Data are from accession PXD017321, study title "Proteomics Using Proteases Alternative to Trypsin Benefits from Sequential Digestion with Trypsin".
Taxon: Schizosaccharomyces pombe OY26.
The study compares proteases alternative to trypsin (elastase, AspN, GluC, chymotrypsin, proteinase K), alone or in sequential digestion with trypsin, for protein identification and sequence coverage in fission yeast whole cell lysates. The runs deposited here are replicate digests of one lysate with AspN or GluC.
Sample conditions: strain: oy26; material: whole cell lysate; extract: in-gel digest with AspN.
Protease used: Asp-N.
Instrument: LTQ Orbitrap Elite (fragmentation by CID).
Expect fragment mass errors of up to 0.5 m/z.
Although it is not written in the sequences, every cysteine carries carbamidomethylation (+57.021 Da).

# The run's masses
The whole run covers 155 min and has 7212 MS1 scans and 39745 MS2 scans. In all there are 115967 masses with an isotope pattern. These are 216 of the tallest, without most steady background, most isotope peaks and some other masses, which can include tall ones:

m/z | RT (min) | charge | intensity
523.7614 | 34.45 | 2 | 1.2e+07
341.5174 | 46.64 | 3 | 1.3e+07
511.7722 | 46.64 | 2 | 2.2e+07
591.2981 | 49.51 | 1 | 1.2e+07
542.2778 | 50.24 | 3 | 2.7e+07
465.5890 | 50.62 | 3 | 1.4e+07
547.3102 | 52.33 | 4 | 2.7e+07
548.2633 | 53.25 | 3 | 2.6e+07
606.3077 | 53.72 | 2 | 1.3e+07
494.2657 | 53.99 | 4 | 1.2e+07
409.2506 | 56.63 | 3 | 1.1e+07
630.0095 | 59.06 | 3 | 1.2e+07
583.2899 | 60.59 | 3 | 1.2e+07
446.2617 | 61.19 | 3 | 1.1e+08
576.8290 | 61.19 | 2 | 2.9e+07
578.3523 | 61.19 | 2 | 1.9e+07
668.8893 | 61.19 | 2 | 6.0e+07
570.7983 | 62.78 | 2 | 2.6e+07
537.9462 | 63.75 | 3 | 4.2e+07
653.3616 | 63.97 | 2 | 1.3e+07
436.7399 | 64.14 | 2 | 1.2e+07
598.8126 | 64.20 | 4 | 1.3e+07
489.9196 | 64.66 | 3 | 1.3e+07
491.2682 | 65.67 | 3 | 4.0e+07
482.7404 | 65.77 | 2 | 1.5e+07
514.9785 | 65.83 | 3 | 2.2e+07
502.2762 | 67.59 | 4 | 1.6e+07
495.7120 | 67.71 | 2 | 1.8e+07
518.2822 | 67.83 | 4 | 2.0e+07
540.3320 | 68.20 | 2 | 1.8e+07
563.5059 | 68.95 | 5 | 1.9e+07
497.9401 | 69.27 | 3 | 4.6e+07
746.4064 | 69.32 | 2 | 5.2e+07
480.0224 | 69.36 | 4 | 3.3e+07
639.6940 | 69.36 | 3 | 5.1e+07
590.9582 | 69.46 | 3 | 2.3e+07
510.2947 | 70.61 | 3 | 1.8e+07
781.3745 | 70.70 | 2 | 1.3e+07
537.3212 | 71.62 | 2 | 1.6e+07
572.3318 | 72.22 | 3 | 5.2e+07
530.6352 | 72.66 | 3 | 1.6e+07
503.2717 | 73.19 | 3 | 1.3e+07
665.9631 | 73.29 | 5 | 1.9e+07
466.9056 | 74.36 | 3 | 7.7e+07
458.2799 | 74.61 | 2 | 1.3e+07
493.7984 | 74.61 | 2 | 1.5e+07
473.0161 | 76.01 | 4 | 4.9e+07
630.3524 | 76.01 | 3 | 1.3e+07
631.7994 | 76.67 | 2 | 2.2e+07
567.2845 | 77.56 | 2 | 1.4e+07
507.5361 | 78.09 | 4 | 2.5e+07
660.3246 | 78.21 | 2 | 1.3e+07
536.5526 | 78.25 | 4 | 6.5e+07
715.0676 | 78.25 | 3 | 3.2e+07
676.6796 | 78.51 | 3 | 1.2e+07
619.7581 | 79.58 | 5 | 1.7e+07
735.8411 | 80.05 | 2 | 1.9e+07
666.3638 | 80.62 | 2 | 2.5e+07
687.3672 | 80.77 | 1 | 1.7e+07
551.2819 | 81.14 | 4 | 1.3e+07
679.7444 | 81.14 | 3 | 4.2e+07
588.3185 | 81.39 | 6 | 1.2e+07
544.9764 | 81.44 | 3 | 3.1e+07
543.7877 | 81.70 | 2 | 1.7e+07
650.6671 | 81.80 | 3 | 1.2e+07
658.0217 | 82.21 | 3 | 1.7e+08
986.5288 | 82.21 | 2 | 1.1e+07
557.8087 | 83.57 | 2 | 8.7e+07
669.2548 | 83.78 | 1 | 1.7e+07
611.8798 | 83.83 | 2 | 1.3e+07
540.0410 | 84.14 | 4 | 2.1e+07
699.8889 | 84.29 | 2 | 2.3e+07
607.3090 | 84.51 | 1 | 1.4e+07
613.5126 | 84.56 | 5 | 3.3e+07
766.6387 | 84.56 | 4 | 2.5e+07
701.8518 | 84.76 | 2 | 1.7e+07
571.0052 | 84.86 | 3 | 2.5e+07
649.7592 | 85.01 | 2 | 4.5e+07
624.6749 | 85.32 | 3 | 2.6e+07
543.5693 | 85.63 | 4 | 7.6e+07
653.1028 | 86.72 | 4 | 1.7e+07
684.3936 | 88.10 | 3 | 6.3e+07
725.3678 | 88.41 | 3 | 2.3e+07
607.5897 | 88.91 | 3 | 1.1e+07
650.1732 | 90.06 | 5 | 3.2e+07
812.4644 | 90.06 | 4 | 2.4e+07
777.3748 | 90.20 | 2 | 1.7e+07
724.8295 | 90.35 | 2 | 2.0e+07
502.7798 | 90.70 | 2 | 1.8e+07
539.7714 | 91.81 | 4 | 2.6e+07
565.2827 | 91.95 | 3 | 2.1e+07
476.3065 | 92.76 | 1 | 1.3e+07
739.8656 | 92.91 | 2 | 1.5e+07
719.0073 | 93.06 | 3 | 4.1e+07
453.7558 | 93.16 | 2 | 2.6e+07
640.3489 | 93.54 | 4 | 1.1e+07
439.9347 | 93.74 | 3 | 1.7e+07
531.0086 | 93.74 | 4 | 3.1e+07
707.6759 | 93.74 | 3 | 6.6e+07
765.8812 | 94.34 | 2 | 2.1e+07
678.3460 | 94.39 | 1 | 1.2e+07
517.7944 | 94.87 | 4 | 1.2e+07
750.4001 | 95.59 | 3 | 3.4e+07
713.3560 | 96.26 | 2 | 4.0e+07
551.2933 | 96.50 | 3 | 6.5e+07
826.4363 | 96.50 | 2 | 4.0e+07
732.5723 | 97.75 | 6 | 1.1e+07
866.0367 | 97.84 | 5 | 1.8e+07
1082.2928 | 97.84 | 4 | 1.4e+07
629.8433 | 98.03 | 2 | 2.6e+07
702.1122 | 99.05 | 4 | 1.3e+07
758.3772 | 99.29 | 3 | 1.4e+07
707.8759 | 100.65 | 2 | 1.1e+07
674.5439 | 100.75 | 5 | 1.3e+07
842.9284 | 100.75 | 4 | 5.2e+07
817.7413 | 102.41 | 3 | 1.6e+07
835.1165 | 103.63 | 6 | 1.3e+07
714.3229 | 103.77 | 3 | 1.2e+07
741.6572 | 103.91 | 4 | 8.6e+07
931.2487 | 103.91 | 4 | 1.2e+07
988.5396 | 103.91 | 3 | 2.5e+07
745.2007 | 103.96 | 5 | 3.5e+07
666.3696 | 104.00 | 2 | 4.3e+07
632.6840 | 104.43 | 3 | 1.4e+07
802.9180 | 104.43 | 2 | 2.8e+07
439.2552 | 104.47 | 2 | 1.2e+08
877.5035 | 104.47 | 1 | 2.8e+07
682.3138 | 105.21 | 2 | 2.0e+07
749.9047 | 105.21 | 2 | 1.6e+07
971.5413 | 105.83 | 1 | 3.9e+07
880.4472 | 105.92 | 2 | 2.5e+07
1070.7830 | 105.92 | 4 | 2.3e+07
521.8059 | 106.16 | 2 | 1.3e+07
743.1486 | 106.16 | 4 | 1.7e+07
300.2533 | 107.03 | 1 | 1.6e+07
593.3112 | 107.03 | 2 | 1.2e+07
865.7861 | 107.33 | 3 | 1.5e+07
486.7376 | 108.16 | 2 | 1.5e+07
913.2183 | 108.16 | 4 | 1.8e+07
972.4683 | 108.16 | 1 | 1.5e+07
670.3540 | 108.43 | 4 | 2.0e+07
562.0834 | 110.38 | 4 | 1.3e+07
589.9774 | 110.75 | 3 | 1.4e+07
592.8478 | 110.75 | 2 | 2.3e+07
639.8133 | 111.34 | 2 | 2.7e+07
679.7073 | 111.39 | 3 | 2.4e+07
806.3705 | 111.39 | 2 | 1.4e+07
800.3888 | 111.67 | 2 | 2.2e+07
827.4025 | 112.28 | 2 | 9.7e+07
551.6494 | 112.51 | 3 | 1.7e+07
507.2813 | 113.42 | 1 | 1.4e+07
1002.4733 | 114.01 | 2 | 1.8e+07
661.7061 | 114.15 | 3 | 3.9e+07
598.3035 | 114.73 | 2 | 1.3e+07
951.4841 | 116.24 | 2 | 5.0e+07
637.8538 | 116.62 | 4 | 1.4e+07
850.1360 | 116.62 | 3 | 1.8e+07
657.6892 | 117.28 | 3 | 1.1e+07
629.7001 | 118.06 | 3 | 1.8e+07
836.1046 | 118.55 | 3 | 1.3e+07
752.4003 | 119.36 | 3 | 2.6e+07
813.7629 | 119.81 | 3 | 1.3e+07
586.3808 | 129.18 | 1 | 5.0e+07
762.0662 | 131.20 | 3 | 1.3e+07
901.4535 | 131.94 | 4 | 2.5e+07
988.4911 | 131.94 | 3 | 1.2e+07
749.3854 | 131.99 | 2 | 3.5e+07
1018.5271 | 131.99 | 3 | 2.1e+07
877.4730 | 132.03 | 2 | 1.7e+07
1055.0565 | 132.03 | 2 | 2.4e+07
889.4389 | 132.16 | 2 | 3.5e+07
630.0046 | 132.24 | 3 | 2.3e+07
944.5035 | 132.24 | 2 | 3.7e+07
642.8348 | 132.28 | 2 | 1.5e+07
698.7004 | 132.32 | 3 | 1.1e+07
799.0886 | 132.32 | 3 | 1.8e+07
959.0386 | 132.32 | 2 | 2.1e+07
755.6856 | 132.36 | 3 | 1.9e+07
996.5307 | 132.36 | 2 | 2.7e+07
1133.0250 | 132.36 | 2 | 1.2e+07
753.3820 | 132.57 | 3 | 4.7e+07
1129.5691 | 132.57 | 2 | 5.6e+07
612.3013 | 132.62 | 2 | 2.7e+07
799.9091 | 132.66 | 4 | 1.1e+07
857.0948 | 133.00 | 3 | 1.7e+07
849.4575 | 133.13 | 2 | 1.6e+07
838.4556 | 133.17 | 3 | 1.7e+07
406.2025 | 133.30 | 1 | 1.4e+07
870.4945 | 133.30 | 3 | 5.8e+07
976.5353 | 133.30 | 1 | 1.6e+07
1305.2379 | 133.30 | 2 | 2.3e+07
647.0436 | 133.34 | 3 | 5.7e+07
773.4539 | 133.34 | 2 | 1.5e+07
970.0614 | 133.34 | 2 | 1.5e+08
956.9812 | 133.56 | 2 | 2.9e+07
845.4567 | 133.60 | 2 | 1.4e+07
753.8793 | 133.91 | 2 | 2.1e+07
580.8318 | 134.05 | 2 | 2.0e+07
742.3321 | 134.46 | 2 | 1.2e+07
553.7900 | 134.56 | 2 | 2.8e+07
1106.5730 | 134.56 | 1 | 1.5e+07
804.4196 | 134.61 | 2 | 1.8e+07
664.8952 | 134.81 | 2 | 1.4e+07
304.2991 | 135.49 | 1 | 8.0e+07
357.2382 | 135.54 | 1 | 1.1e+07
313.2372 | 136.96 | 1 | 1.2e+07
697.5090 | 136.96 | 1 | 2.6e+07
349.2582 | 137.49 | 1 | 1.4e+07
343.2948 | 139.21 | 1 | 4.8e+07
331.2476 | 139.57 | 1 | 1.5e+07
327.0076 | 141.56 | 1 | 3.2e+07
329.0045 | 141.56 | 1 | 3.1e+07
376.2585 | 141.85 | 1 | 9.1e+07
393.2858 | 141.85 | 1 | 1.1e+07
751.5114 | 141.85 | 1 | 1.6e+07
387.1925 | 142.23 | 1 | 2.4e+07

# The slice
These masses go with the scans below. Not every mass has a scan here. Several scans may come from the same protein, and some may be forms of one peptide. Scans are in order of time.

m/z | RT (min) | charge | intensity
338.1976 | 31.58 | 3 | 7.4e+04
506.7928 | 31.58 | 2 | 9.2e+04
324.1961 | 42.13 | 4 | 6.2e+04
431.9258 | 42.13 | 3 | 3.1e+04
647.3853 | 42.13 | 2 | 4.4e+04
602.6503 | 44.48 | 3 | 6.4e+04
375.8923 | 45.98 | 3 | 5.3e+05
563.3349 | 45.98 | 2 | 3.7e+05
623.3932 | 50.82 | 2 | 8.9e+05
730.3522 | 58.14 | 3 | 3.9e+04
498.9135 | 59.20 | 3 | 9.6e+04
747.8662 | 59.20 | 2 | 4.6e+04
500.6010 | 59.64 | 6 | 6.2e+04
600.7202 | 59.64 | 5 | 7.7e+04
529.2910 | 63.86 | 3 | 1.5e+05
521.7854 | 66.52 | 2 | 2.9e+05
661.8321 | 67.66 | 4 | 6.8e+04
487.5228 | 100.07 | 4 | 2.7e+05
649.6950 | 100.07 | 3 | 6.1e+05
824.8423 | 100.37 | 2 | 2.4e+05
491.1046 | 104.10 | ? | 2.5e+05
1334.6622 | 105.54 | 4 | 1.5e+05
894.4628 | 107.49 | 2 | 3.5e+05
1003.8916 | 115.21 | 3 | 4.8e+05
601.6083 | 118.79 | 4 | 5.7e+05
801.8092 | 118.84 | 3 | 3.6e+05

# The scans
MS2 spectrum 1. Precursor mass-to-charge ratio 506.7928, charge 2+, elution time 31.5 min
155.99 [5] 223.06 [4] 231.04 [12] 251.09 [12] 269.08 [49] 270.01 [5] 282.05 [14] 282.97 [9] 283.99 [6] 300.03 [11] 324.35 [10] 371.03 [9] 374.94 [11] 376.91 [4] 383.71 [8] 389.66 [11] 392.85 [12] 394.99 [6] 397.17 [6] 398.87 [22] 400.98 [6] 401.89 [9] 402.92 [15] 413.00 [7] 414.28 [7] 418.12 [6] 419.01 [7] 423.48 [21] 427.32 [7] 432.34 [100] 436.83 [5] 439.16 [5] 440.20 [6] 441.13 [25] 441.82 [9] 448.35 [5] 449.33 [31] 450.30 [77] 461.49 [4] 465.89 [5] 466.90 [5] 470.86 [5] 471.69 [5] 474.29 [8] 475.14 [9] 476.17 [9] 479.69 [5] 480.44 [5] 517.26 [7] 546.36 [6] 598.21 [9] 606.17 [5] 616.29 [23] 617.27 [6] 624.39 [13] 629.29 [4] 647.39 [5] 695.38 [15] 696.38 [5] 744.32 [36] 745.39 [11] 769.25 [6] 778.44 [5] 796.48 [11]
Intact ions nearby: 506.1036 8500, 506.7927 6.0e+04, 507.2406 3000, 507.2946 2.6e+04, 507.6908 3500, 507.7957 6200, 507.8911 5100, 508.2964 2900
Peak assignments:
y2: 269.08
y3: 397.17
y5: 624.39
y6: 695.38
y7: 796.48
y7^2: 398.87
y8^2: 449.33
b5: 517.26
b6: 616.29
b7: 744.32
y2-H2O: 251.09
y7-H2O: 778.44
b3-H2O: 300.03
b4-H2O: 371.03
b6-H2O: 598.21
b6 M+1: 617.27
y6 M+1: 696.38
b7 M+1: 745.39
Leading candidate: DTTAKVKHL [0.99]

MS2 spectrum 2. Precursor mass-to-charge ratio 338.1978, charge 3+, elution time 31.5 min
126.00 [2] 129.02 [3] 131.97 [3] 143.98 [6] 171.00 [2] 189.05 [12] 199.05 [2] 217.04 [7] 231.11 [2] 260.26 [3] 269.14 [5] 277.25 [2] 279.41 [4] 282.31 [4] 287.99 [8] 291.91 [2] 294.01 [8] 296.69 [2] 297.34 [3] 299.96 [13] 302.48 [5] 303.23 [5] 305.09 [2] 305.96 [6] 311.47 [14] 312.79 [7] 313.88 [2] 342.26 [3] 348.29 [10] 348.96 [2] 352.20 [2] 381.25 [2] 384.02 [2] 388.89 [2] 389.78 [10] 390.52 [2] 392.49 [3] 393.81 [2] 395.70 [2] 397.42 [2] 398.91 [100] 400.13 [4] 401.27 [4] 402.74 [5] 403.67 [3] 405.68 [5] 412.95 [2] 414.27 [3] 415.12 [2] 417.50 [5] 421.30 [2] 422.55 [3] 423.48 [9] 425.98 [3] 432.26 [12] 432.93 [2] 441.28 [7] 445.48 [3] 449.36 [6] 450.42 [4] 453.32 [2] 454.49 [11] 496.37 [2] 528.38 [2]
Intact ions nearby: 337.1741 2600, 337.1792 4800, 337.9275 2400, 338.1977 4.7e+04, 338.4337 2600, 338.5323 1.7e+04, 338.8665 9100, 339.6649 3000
Peak assignments:
y2: 269.14
y6^2: 348.29
y7^2: 398.91
b2: 217.04
y7-H2O^2: 389.78
b8-H2O^2: 432.26
a2: 189.05
Leading candidate: DTTAKVKHL [0.99]

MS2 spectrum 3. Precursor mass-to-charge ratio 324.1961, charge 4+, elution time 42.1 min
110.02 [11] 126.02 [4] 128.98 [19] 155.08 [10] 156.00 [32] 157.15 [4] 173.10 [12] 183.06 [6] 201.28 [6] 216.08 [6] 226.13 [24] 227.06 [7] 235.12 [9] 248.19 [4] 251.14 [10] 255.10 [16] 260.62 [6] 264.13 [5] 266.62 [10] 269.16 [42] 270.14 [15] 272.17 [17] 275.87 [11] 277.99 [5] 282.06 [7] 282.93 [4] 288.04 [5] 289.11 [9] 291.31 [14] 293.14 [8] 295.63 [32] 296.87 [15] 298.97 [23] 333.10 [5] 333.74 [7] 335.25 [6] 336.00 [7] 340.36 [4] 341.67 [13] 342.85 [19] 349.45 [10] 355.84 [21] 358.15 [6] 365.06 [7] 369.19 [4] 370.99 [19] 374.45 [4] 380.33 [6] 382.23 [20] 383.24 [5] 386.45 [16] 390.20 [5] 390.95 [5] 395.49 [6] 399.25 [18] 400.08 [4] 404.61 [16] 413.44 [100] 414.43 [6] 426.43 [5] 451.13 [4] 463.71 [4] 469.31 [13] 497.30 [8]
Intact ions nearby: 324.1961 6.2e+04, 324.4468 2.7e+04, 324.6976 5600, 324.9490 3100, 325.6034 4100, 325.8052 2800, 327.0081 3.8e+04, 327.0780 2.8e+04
Peak assignments:
y1: 156.00
y2: 269.16
y3: 382.23
y4: 469.31
y7^2: 399.25
b2: 272.17
b3: 369.19
b4: 497.30
b6^2: 349.45
b7^2: 413.44
y2-H2O: 251.14
b2-NH3: 255.10
y6^2 or b9^3: 342.85
imm. H: 110.02
y3 M+1: 383.24
Leading candidate: DRPKLSKSLLH [0.99]

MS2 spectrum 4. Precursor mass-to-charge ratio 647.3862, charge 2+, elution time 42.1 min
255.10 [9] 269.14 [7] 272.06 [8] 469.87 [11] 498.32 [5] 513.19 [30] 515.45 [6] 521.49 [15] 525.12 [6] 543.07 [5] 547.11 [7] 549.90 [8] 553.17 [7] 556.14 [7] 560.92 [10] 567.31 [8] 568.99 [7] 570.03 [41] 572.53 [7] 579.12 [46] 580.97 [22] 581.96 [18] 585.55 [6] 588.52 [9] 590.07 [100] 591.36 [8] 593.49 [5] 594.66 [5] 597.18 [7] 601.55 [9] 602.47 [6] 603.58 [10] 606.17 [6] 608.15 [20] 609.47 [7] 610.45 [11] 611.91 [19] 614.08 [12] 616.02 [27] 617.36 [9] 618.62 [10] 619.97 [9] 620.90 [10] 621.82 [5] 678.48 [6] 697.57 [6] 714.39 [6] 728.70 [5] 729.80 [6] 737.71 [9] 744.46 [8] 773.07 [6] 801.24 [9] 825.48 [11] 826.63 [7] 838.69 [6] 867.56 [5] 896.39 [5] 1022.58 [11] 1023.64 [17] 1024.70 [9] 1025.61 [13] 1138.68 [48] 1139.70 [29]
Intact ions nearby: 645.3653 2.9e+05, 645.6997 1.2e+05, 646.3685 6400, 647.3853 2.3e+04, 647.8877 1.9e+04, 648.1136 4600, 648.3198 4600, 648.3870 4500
Peak assignments:
y2: 269.14
y9: 1022.58
y10^2: 590.07
b2: 272.06
b5: 610.45
b7: 825.48
b9: 1025.61
b9^2: 513.19
b10: 1138.68
b10^2: 570.03
y10-H2O^2: 580.97
b2-NH3: 255.10
b7 M+1: 826.63
b10 M+1: 1139.70
Leading candidate: DRPKLSKSLLH [0.99]

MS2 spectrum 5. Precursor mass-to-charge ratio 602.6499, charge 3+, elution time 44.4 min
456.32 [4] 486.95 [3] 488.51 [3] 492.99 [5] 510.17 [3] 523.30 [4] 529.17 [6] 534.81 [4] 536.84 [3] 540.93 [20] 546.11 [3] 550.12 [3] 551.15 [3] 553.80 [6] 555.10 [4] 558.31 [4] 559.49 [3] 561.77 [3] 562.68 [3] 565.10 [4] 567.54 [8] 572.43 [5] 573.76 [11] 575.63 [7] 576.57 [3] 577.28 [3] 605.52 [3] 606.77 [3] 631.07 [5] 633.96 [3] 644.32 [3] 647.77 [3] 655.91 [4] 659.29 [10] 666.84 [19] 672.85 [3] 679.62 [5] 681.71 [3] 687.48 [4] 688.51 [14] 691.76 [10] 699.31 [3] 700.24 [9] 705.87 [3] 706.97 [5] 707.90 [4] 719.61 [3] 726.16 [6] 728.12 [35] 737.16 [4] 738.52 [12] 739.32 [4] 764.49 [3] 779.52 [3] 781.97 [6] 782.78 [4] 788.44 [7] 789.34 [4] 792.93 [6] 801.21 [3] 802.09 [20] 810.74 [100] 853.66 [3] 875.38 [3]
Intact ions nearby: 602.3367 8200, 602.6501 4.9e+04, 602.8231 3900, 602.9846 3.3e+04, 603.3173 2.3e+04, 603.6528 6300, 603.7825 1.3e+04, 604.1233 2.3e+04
Peak assignments: none made
Leading candidate: unknown

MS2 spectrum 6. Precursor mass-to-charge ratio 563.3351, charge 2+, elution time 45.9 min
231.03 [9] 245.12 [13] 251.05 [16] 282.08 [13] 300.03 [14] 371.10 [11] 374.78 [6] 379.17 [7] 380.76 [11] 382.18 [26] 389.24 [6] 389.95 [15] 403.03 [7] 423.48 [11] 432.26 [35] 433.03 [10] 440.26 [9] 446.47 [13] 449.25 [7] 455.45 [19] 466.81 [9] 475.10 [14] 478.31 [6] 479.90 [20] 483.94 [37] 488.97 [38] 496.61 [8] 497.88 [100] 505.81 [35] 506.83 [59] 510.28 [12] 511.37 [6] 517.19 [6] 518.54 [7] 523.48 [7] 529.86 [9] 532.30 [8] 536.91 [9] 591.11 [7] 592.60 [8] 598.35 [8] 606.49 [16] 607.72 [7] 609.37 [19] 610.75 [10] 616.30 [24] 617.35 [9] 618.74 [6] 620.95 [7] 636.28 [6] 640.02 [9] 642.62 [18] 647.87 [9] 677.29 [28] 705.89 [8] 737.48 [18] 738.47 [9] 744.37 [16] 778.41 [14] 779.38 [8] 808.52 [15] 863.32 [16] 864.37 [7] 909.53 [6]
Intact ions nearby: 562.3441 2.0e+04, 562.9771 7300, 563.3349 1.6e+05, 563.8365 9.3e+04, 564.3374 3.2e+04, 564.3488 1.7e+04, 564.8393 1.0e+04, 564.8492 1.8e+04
Relative to scan 1, this peptide measures about 113.08 Da heavier. The peaks in common include scan 1's b5, b6 and b7. Moved by the same mass: scan 1's y2 to 382.18 (y3 here), y3 to 510.28 (y4 here), y5 to 737.48 (y6 here), y6 to 808.52 (y7 here), y7 to 909.53 (y8 here).
Peak assignments:
y2: 245.12
y3: 382.18
y4: 510.28
y5: 609.37
y6: 737.48
y7: 808.52
y8: 909.53
y8^2: 455.45
y9^2: 505.81
b4: 389.24
b5: 517.19
b6: 616.30
b7: 744.37
b9^2: 497.88
b3-H2O: 300.03
b4-H2O: 371.10
b6-H2O: 598.35
b6 M+1: 617.35
y6 M+1: 738.47
Leading candidate: DTTAKVKHLI [0.99]

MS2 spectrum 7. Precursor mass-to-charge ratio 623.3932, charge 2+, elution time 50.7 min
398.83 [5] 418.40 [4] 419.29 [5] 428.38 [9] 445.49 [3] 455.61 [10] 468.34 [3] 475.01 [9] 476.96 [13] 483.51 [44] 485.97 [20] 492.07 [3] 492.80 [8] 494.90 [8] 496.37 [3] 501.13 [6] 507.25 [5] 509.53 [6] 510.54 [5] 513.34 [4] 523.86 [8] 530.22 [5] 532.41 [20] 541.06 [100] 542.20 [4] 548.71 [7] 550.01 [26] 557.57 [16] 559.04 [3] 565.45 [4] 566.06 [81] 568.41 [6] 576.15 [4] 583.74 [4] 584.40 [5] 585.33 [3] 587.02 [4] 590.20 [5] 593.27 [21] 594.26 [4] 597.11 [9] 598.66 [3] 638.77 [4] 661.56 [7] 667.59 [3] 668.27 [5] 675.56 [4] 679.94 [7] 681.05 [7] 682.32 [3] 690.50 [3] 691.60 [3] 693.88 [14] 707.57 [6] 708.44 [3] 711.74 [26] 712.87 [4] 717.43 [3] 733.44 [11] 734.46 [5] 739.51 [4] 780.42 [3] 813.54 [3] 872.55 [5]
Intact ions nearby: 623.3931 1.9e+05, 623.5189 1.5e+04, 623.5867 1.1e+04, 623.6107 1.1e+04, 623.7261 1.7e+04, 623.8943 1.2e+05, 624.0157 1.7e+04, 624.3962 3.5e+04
Peak assignments: none made
Leading candidate: none found

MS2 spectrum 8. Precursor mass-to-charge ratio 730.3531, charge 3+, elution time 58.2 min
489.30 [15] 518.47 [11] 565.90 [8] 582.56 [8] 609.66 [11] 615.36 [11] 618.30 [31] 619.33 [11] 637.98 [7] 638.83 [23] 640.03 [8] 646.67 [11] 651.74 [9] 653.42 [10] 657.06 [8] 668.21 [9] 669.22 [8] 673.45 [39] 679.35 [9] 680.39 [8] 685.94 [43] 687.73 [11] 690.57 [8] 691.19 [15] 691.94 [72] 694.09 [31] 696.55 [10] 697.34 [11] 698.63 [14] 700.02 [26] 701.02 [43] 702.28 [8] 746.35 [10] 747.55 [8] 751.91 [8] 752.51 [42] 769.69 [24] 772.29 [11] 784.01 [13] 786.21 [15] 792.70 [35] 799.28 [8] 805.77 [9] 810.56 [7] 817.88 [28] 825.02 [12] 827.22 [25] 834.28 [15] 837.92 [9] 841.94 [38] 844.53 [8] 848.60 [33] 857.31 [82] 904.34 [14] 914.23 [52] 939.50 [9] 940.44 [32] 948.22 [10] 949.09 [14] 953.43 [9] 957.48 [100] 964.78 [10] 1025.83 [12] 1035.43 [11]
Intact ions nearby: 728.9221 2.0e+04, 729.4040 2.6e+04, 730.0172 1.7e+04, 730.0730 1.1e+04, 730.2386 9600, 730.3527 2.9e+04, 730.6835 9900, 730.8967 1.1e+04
Peak assignments:
y4: 489.30
y5: 618.30
y6: 746.35
y9: 1035.43
y9^2: 518.47
y10^2: 582.56
y11^2: 646.67
y13^2: 792.70
y14^2: 857.31
y16^2: 957.48
y17^3: 691.94
b13^2: 786.21
y5 M+1: 619.33
Leading candidate: DCSIEEYKKSMAKEVQSR at M+1 [0.99]

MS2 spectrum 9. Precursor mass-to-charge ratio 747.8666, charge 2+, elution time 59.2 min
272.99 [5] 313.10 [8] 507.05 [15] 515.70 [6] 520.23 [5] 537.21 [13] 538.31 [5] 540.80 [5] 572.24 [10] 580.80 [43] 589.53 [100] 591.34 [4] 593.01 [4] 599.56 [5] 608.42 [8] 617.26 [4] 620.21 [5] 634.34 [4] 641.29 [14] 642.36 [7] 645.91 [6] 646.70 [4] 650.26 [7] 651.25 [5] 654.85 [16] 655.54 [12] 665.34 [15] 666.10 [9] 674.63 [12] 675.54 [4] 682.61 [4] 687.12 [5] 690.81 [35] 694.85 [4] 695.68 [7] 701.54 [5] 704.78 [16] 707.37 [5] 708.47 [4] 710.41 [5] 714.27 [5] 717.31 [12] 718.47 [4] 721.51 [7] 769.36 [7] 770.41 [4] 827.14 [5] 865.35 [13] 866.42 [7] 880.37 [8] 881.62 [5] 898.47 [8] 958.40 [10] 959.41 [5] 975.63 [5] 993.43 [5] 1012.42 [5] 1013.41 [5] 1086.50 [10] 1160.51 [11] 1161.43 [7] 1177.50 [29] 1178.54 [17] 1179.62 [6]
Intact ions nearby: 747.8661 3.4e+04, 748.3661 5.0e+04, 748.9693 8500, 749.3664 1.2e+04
Peak assignments:
y4: 537.21
y5: 650.26
y7: 865.35
y8: 993.43
y9^2: 540.80
y10: 1177.50
y10^2: 589.53
y11^2: 654.85
y12^2: 690.81
b7: 717.31
b9: 958.40
b10: 1086.50
b11^2: 608.42
b12^2: 665.34
y4-NH3: 520.23
y10-NH3: 1160.51
y10-H2O^2: 580.80
y4 M+1: 538.31
b7 M+1: 718.47
y7 M+1: 866.42
b9 M+1: 959.41
y10-NH3 M+1: 1161.43
y10 M+1: 1178.54
Leading candidate: DAMPSKSQLKENF [0.99]

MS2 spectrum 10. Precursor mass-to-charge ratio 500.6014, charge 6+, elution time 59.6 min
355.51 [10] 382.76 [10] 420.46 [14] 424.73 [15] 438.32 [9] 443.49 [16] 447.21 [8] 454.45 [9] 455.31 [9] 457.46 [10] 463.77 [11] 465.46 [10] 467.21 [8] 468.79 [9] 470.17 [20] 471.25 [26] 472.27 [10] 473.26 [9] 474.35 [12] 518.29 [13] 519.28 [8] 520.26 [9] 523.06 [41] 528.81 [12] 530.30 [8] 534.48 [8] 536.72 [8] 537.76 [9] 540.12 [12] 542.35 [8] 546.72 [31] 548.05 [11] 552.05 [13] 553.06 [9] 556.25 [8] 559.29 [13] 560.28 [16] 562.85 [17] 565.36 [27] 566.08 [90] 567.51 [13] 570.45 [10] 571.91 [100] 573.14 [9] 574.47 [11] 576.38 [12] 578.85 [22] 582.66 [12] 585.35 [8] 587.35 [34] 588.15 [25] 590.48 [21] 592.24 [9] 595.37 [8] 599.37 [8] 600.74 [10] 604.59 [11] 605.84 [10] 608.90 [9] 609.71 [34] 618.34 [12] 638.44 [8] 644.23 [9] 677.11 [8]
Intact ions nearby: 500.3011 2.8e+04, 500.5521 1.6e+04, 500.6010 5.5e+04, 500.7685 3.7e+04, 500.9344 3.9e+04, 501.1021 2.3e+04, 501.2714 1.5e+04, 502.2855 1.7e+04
Peak assignments:
y5: 618.34
y14^3: 571.91
y15^3: 609.71
y16^3: 638.44
b5: 570.45
b10^2: 587.35
a5: 542.35
b4 or y4-H2O: 471.25
Leading candidate: DKKVVKLDCSIEEYKKSMAKEVQSR [0.90]

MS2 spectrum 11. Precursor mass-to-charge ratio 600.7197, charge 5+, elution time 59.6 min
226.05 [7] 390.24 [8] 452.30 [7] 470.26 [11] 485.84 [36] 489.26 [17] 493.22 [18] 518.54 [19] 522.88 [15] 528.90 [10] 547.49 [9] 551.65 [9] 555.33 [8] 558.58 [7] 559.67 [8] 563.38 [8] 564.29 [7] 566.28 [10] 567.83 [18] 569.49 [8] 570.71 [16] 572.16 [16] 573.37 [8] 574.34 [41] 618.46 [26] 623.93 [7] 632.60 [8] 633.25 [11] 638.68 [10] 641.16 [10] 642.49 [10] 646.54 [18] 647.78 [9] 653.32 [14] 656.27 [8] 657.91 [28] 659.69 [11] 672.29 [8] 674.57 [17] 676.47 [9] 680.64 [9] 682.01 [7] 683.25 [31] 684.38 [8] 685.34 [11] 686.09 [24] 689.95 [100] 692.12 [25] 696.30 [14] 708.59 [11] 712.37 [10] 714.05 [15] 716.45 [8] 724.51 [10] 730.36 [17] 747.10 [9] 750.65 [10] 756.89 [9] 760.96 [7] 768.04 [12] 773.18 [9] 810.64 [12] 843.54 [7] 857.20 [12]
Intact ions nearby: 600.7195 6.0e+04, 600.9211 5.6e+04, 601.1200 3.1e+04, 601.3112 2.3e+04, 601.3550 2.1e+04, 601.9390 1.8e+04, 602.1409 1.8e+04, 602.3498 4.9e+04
Peak assignments:
y3: 390.24
y4: 489.26
y5: 618.46
y9^2: 518.54
y12^3: 485.84
y14^2: 857.20
b12^2: 708.59
b13^2: 773.18
b6-H2O: 680.64
Leading candidate: DKKVVKLDCSIEEYKKSMAKEVQSR at M+1 [0.99]

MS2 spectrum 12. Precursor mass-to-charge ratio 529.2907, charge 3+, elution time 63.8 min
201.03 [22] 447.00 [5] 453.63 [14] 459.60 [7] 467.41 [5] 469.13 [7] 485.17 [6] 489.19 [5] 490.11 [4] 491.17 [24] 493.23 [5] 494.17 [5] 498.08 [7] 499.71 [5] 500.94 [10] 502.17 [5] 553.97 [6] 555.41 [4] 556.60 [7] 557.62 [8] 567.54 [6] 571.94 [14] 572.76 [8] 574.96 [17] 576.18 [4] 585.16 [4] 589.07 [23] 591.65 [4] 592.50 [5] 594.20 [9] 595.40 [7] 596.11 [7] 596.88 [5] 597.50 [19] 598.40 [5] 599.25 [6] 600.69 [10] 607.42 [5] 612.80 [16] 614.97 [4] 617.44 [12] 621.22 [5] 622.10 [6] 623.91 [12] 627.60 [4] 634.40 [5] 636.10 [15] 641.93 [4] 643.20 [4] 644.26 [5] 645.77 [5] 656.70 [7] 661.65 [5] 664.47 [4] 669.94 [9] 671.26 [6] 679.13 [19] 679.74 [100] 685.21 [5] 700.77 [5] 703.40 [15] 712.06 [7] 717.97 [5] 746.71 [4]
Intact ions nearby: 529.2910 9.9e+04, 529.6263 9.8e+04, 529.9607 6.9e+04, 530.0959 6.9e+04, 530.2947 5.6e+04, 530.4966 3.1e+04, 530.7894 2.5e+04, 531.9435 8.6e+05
Peak assignments:
y9^2: 571.94
y10^2: 636.10
y11^2: 679.74
y11^3: 453.63
y12^3: 491.17
a2: 201.03
Leading candidate: DISKLALRSKEYY [0.99]

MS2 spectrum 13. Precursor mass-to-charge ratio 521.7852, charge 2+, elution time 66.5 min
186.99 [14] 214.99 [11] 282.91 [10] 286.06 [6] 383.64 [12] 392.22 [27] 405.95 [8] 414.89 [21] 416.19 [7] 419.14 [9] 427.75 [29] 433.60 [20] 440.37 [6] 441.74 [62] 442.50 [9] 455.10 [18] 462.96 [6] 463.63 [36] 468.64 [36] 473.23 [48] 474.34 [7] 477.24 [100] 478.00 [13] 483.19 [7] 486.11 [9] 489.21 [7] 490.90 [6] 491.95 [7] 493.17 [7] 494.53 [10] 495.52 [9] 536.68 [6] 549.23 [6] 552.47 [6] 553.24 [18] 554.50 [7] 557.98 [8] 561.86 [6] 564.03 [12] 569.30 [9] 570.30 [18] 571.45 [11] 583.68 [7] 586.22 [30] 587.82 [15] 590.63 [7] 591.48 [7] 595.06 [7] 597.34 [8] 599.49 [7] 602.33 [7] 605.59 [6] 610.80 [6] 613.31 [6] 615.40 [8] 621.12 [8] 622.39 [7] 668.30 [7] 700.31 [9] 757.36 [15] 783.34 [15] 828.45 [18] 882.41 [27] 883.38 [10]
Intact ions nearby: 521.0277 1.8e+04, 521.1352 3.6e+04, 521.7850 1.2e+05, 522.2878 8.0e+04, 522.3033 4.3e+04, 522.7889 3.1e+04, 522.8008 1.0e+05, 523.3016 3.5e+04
Peak assignments:
y4: 416.19
y5: 473.23
y6: 586.22
y7: 700.31
y8: 757.36
y9: 828.45
y9^2: 414.89
b2: 214.99
b3: 286.06
b6: 570.30
b8: 783.34
b8^2: 392.22
b9: 882.41
b9^2: 441.74
b10^2: 477.24
y6-NH3: 569.30
b6-NH3: 553.24
a2: 186.99
y5 M+1: 474.34
b9 M+1: 883.38
Leading candidate: DVAGNLGRVAA [0.99]

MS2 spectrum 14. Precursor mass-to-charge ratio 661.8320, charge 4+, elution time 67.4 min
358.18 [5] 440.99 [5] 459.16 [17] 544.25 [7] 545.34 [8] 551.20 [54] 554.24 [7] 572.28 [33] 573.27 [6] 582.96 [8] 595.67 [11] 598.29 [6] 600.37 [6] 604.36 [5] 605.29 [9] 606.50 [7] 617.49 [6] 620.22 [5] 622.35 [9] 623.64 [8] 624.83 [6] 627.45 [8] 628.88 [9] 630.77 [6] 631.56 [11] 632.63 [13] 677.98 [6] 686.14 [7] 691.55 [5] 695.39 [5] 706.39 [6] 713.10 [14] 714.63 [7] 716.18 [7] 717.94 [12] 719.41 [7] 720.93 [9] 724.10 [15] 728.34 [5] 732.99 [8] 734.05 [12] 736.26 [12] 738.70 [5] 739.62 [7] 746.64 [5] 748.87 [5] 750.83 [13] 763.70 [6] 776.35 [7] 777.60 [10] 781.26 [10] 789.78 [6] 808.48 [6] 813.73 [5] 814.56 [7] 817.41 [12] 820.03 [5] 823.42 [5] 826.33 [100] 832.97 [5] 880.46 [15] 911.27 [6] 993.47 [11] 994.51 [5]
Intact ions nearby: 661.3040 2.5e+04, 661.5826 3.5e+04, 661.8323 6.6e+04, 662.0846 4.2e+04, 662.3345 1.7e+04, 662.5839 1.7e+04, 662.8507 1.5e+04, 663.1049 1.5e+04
Peak assignments:
y12^2: 734.05
y13^2: 777.60
y14^2: 826.33
y14^3: 551.20
y17^3: 631.56
b6: 605.29
b9: 880.46
b10: 993.47
b13^2: 632.63
b10 M+1: 994.51
Leading candidate: DIAHAPFAGLPSSGEKSHTRIEHW at M+1 [0.98]

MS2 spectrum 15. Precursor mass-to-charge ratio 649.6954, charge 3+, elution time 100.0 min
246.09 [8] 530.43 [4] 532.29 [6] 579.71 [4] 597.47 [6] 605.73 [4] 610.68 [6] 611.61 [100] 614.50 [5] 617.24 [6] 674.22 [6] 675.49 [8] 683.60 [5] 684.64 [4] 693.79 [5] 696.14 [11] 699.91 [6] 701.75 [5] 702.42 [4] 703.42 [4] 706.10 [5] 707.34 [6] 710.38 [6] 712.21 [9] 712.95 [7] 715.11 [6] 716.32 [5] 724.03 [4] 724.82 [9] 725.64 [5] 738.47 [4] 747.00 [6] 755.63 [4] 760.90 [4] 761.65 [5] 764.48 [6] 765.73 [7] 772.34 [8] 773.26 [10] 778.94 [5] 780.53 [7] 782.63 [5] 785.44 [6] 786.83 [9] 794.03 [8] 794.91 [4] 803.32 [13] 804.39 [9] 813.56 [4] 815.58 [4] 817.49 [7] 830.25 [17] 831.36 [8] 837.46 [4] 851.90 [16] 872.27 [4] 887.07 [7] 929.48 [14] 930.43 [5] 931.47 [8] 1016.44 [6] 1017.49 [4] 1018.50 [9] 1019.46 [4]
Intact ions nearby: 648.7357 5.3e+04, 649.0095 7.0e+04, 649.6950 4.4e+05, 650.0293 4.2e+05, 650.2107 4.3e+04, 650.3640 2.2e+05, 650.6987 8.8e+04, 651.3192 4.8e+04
Peak assignments:
y2: 246.09
y6: 803.32
y7: 931.47
y8: 1018.50
y15^3: 611.61
b4: 532.29
b6: 702.42
b7: 830.25
b8: 929.48
b9: 1016.44
b12^2: 693.79
b13^2: 786.83
b14^2: 851.90
y6 M+1: 804.39
b7 M+1: 831.36
b8 M+1: 930.43
b9 M+1: 1017.49
y8 M+1: 1019.46
Leading candidate: DFRLIGQVSKELWEVK [0.99]

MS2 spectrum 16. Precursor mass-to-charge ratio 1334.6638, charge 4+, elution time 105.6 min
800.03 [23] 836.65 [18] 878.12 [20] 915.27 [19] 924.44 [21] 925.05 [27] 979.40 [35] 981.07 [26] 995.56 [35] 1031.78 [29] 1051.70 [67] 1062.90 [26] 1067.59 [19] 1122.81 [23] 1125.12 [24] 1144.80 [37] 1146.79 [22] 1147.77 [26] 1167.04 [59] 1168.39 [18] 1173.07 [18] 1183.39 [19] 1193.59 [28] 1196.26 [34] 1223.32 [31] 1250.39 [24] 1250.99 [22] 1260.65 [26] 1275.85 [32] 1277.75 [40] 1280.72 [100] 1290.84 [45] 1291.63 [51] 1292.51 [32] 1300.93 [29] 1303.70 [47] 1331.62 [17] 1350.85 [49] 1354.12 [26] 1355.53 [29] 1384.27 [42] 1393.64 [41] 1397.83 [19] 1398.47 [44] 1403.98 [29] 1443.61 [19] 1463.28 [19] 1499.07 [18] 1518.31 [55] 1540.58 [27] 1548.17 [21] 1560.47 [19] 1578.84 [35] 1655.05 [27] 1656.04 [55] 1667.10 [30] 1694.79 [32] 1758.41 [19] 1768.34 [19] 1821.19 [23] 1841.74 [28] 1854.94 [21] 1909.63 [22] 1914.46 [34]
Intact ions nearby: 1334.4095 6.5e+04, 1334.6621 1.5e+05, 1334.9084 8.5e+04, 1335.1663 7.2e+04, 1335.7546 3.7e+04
Peak assignments: none made
Leading candidate: none found

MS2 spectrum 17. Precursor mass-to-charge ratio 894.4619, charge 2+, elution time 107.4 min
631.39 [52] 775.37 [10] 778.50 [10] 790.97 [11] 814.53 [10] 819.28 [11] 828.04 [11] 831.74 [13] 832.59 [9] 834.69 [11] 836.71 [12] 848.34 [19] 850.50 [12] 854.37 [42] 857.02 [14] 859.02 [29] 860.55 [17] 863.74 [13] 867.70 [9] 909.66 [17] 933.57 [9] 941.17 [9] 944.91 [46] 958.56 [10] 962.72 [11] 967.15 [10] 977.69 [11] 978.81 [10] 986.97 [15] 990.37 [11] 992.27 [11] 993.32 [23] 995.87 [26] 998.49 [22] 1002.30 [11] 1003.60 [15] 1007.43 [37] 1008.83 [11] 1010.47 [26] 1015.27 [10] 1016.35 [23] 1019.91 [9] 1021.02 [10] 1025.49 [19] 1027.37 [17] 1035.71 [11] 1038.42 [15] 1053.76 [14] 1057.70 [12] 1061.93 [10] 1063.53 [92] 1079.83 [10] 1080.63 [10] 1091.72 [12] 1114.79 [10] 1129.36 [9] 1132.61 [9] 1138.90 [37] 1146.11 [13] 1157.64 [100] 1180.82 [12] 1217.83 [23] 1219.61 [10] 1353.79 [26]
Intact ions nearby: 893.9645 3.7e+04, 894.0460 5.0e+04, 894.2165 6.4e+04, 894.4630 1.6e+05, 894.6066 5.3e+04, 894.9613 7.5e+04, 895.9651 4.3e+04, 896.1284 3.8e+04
Peak assignments:
y6: 631.39
y7: 778.50
y9: 1035.71
y11: 1219.61
b9: 909.66
b10: 1010.47
b11: 1157.64
b13: 1353.79
Leading candidate: DTPAIAALRTFPVTEEG [0.99]

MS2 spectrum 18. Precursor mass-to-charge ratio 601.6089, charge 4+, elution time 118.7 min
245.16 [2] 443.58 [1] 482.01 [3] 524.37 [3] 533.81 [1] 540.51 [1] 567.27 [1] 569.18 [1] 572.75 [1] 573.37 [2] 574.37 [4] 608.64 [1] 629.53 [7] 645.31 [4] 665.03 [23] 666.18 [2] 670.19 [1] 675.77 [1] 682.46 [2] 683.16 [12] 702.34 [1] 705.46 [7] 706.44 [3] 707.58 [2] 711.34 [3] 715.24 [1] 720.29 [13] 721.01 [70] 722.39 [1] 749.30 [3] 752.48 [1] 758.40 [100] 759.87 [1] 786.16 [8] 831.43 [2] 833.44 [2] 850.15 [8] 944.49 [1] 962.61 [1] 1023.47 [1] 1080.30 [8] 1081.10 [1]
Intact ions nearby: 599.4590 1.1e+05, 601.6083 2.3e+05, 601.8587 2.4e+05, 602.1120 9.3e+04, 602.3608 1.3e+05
Peak assignments:
y6: 705.46
y7: 833.44
y8^2: 482.01
b13^2: 665.03
b15^2: 786.16
b15^3: 524.37
b16^2: 850.15
b18^3: 645.31
b19^3: 683.16
b20^2: 1080.30
b20^3: 720.29
b21^3: 758.40
y6 M+1: 706.44
Leading candidate: DGLKSRVVFAALALEQPHILLL [0.99]

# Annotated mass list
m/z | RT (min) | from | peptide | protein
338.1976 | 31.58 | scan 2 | DTTAKVKHL | SPBC16H5.08c
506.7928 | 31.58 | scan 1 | DTTAKVKHL | SPBC16H5.08c
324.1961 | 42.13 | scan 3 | DRPKLSKSLLH | aif1
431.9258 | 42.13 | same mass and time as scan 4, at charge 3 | DRPKLSKSLLH | aif1
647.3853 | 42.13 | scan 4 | DRPKLSKSLLH | aif1
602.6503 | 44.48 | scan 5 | unassigned | -
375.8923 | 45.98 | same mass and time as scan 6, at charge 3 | DTTAKVKHLI | SPBC16H5.08c
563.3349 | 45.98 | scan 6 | DTTAKVKHLI | SPBC16H5.08c
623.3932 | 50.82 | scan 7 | unassigned | -
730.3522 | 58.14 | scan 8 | DCSIEEYKKSMAKEVQSR at M+1 | SPBC16H5.08c
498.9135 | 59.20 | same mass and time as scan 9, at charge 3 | DAMPSKSQLKENF | aif1
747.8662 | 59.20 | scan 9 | DAMPSKSQLKENF | aif1
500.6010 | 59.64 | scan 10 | DKKVVKLDCSIEEYKKSMAKEVQSR | SPBC16H5.08c
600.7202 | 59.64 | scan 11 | DKKVVKLDCSIEEYKKSMAKEVQSR at M+1 | SPBC16H5.08c
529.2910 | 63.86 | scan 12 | DISKLALRSKEYY | aif1
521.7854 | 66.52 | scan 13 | DVAGNLGRVAA | aif1
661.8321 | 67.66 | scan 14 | DIAHAPFAGLPSSGEKSHTRIEHW at M+1 | aif1
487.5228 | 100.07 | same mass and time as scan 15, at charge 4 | DFRLIGQVSKELWEVK | SPBC16H5.08c
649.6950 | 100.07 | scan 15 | DFRLIGQVSKELWEVK | SPBC16H5.08c
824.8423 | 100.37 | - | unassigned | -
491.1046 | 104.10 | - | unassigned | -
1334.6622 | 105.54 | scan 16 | unassigned | -
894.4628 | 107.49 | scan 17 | DTPAIAALRTFPVTEEG | aif1
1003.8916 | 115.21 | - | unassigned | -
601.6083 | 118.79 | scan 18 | DGLKSRVVFAALALEQPHILLL | SPBC16H5.08c
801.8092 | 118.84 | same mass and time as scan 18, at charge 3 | DGLKSRVVFAALALEQPHILLL | SPBC16H5.08c

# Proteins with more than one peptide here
- Scans 1, 2, 6, 8, 10, 11, 15 and 18: 6 peptides of Uncharacterized ABC transporter ATP-binding protein C16H5.08c (SPBC16H5.08c, O42943). These scans cover residues 515-536 and 568-618 of its 618 residues.
- Scans 3, 4, 9, 12, 13, 14 and 17: 6 peptides of Apoptosis-inducing factor 1 (aif1, Q10499). These scans cover residues 133-149, 233-256, 473-507 and 592-604 of its 611 residues.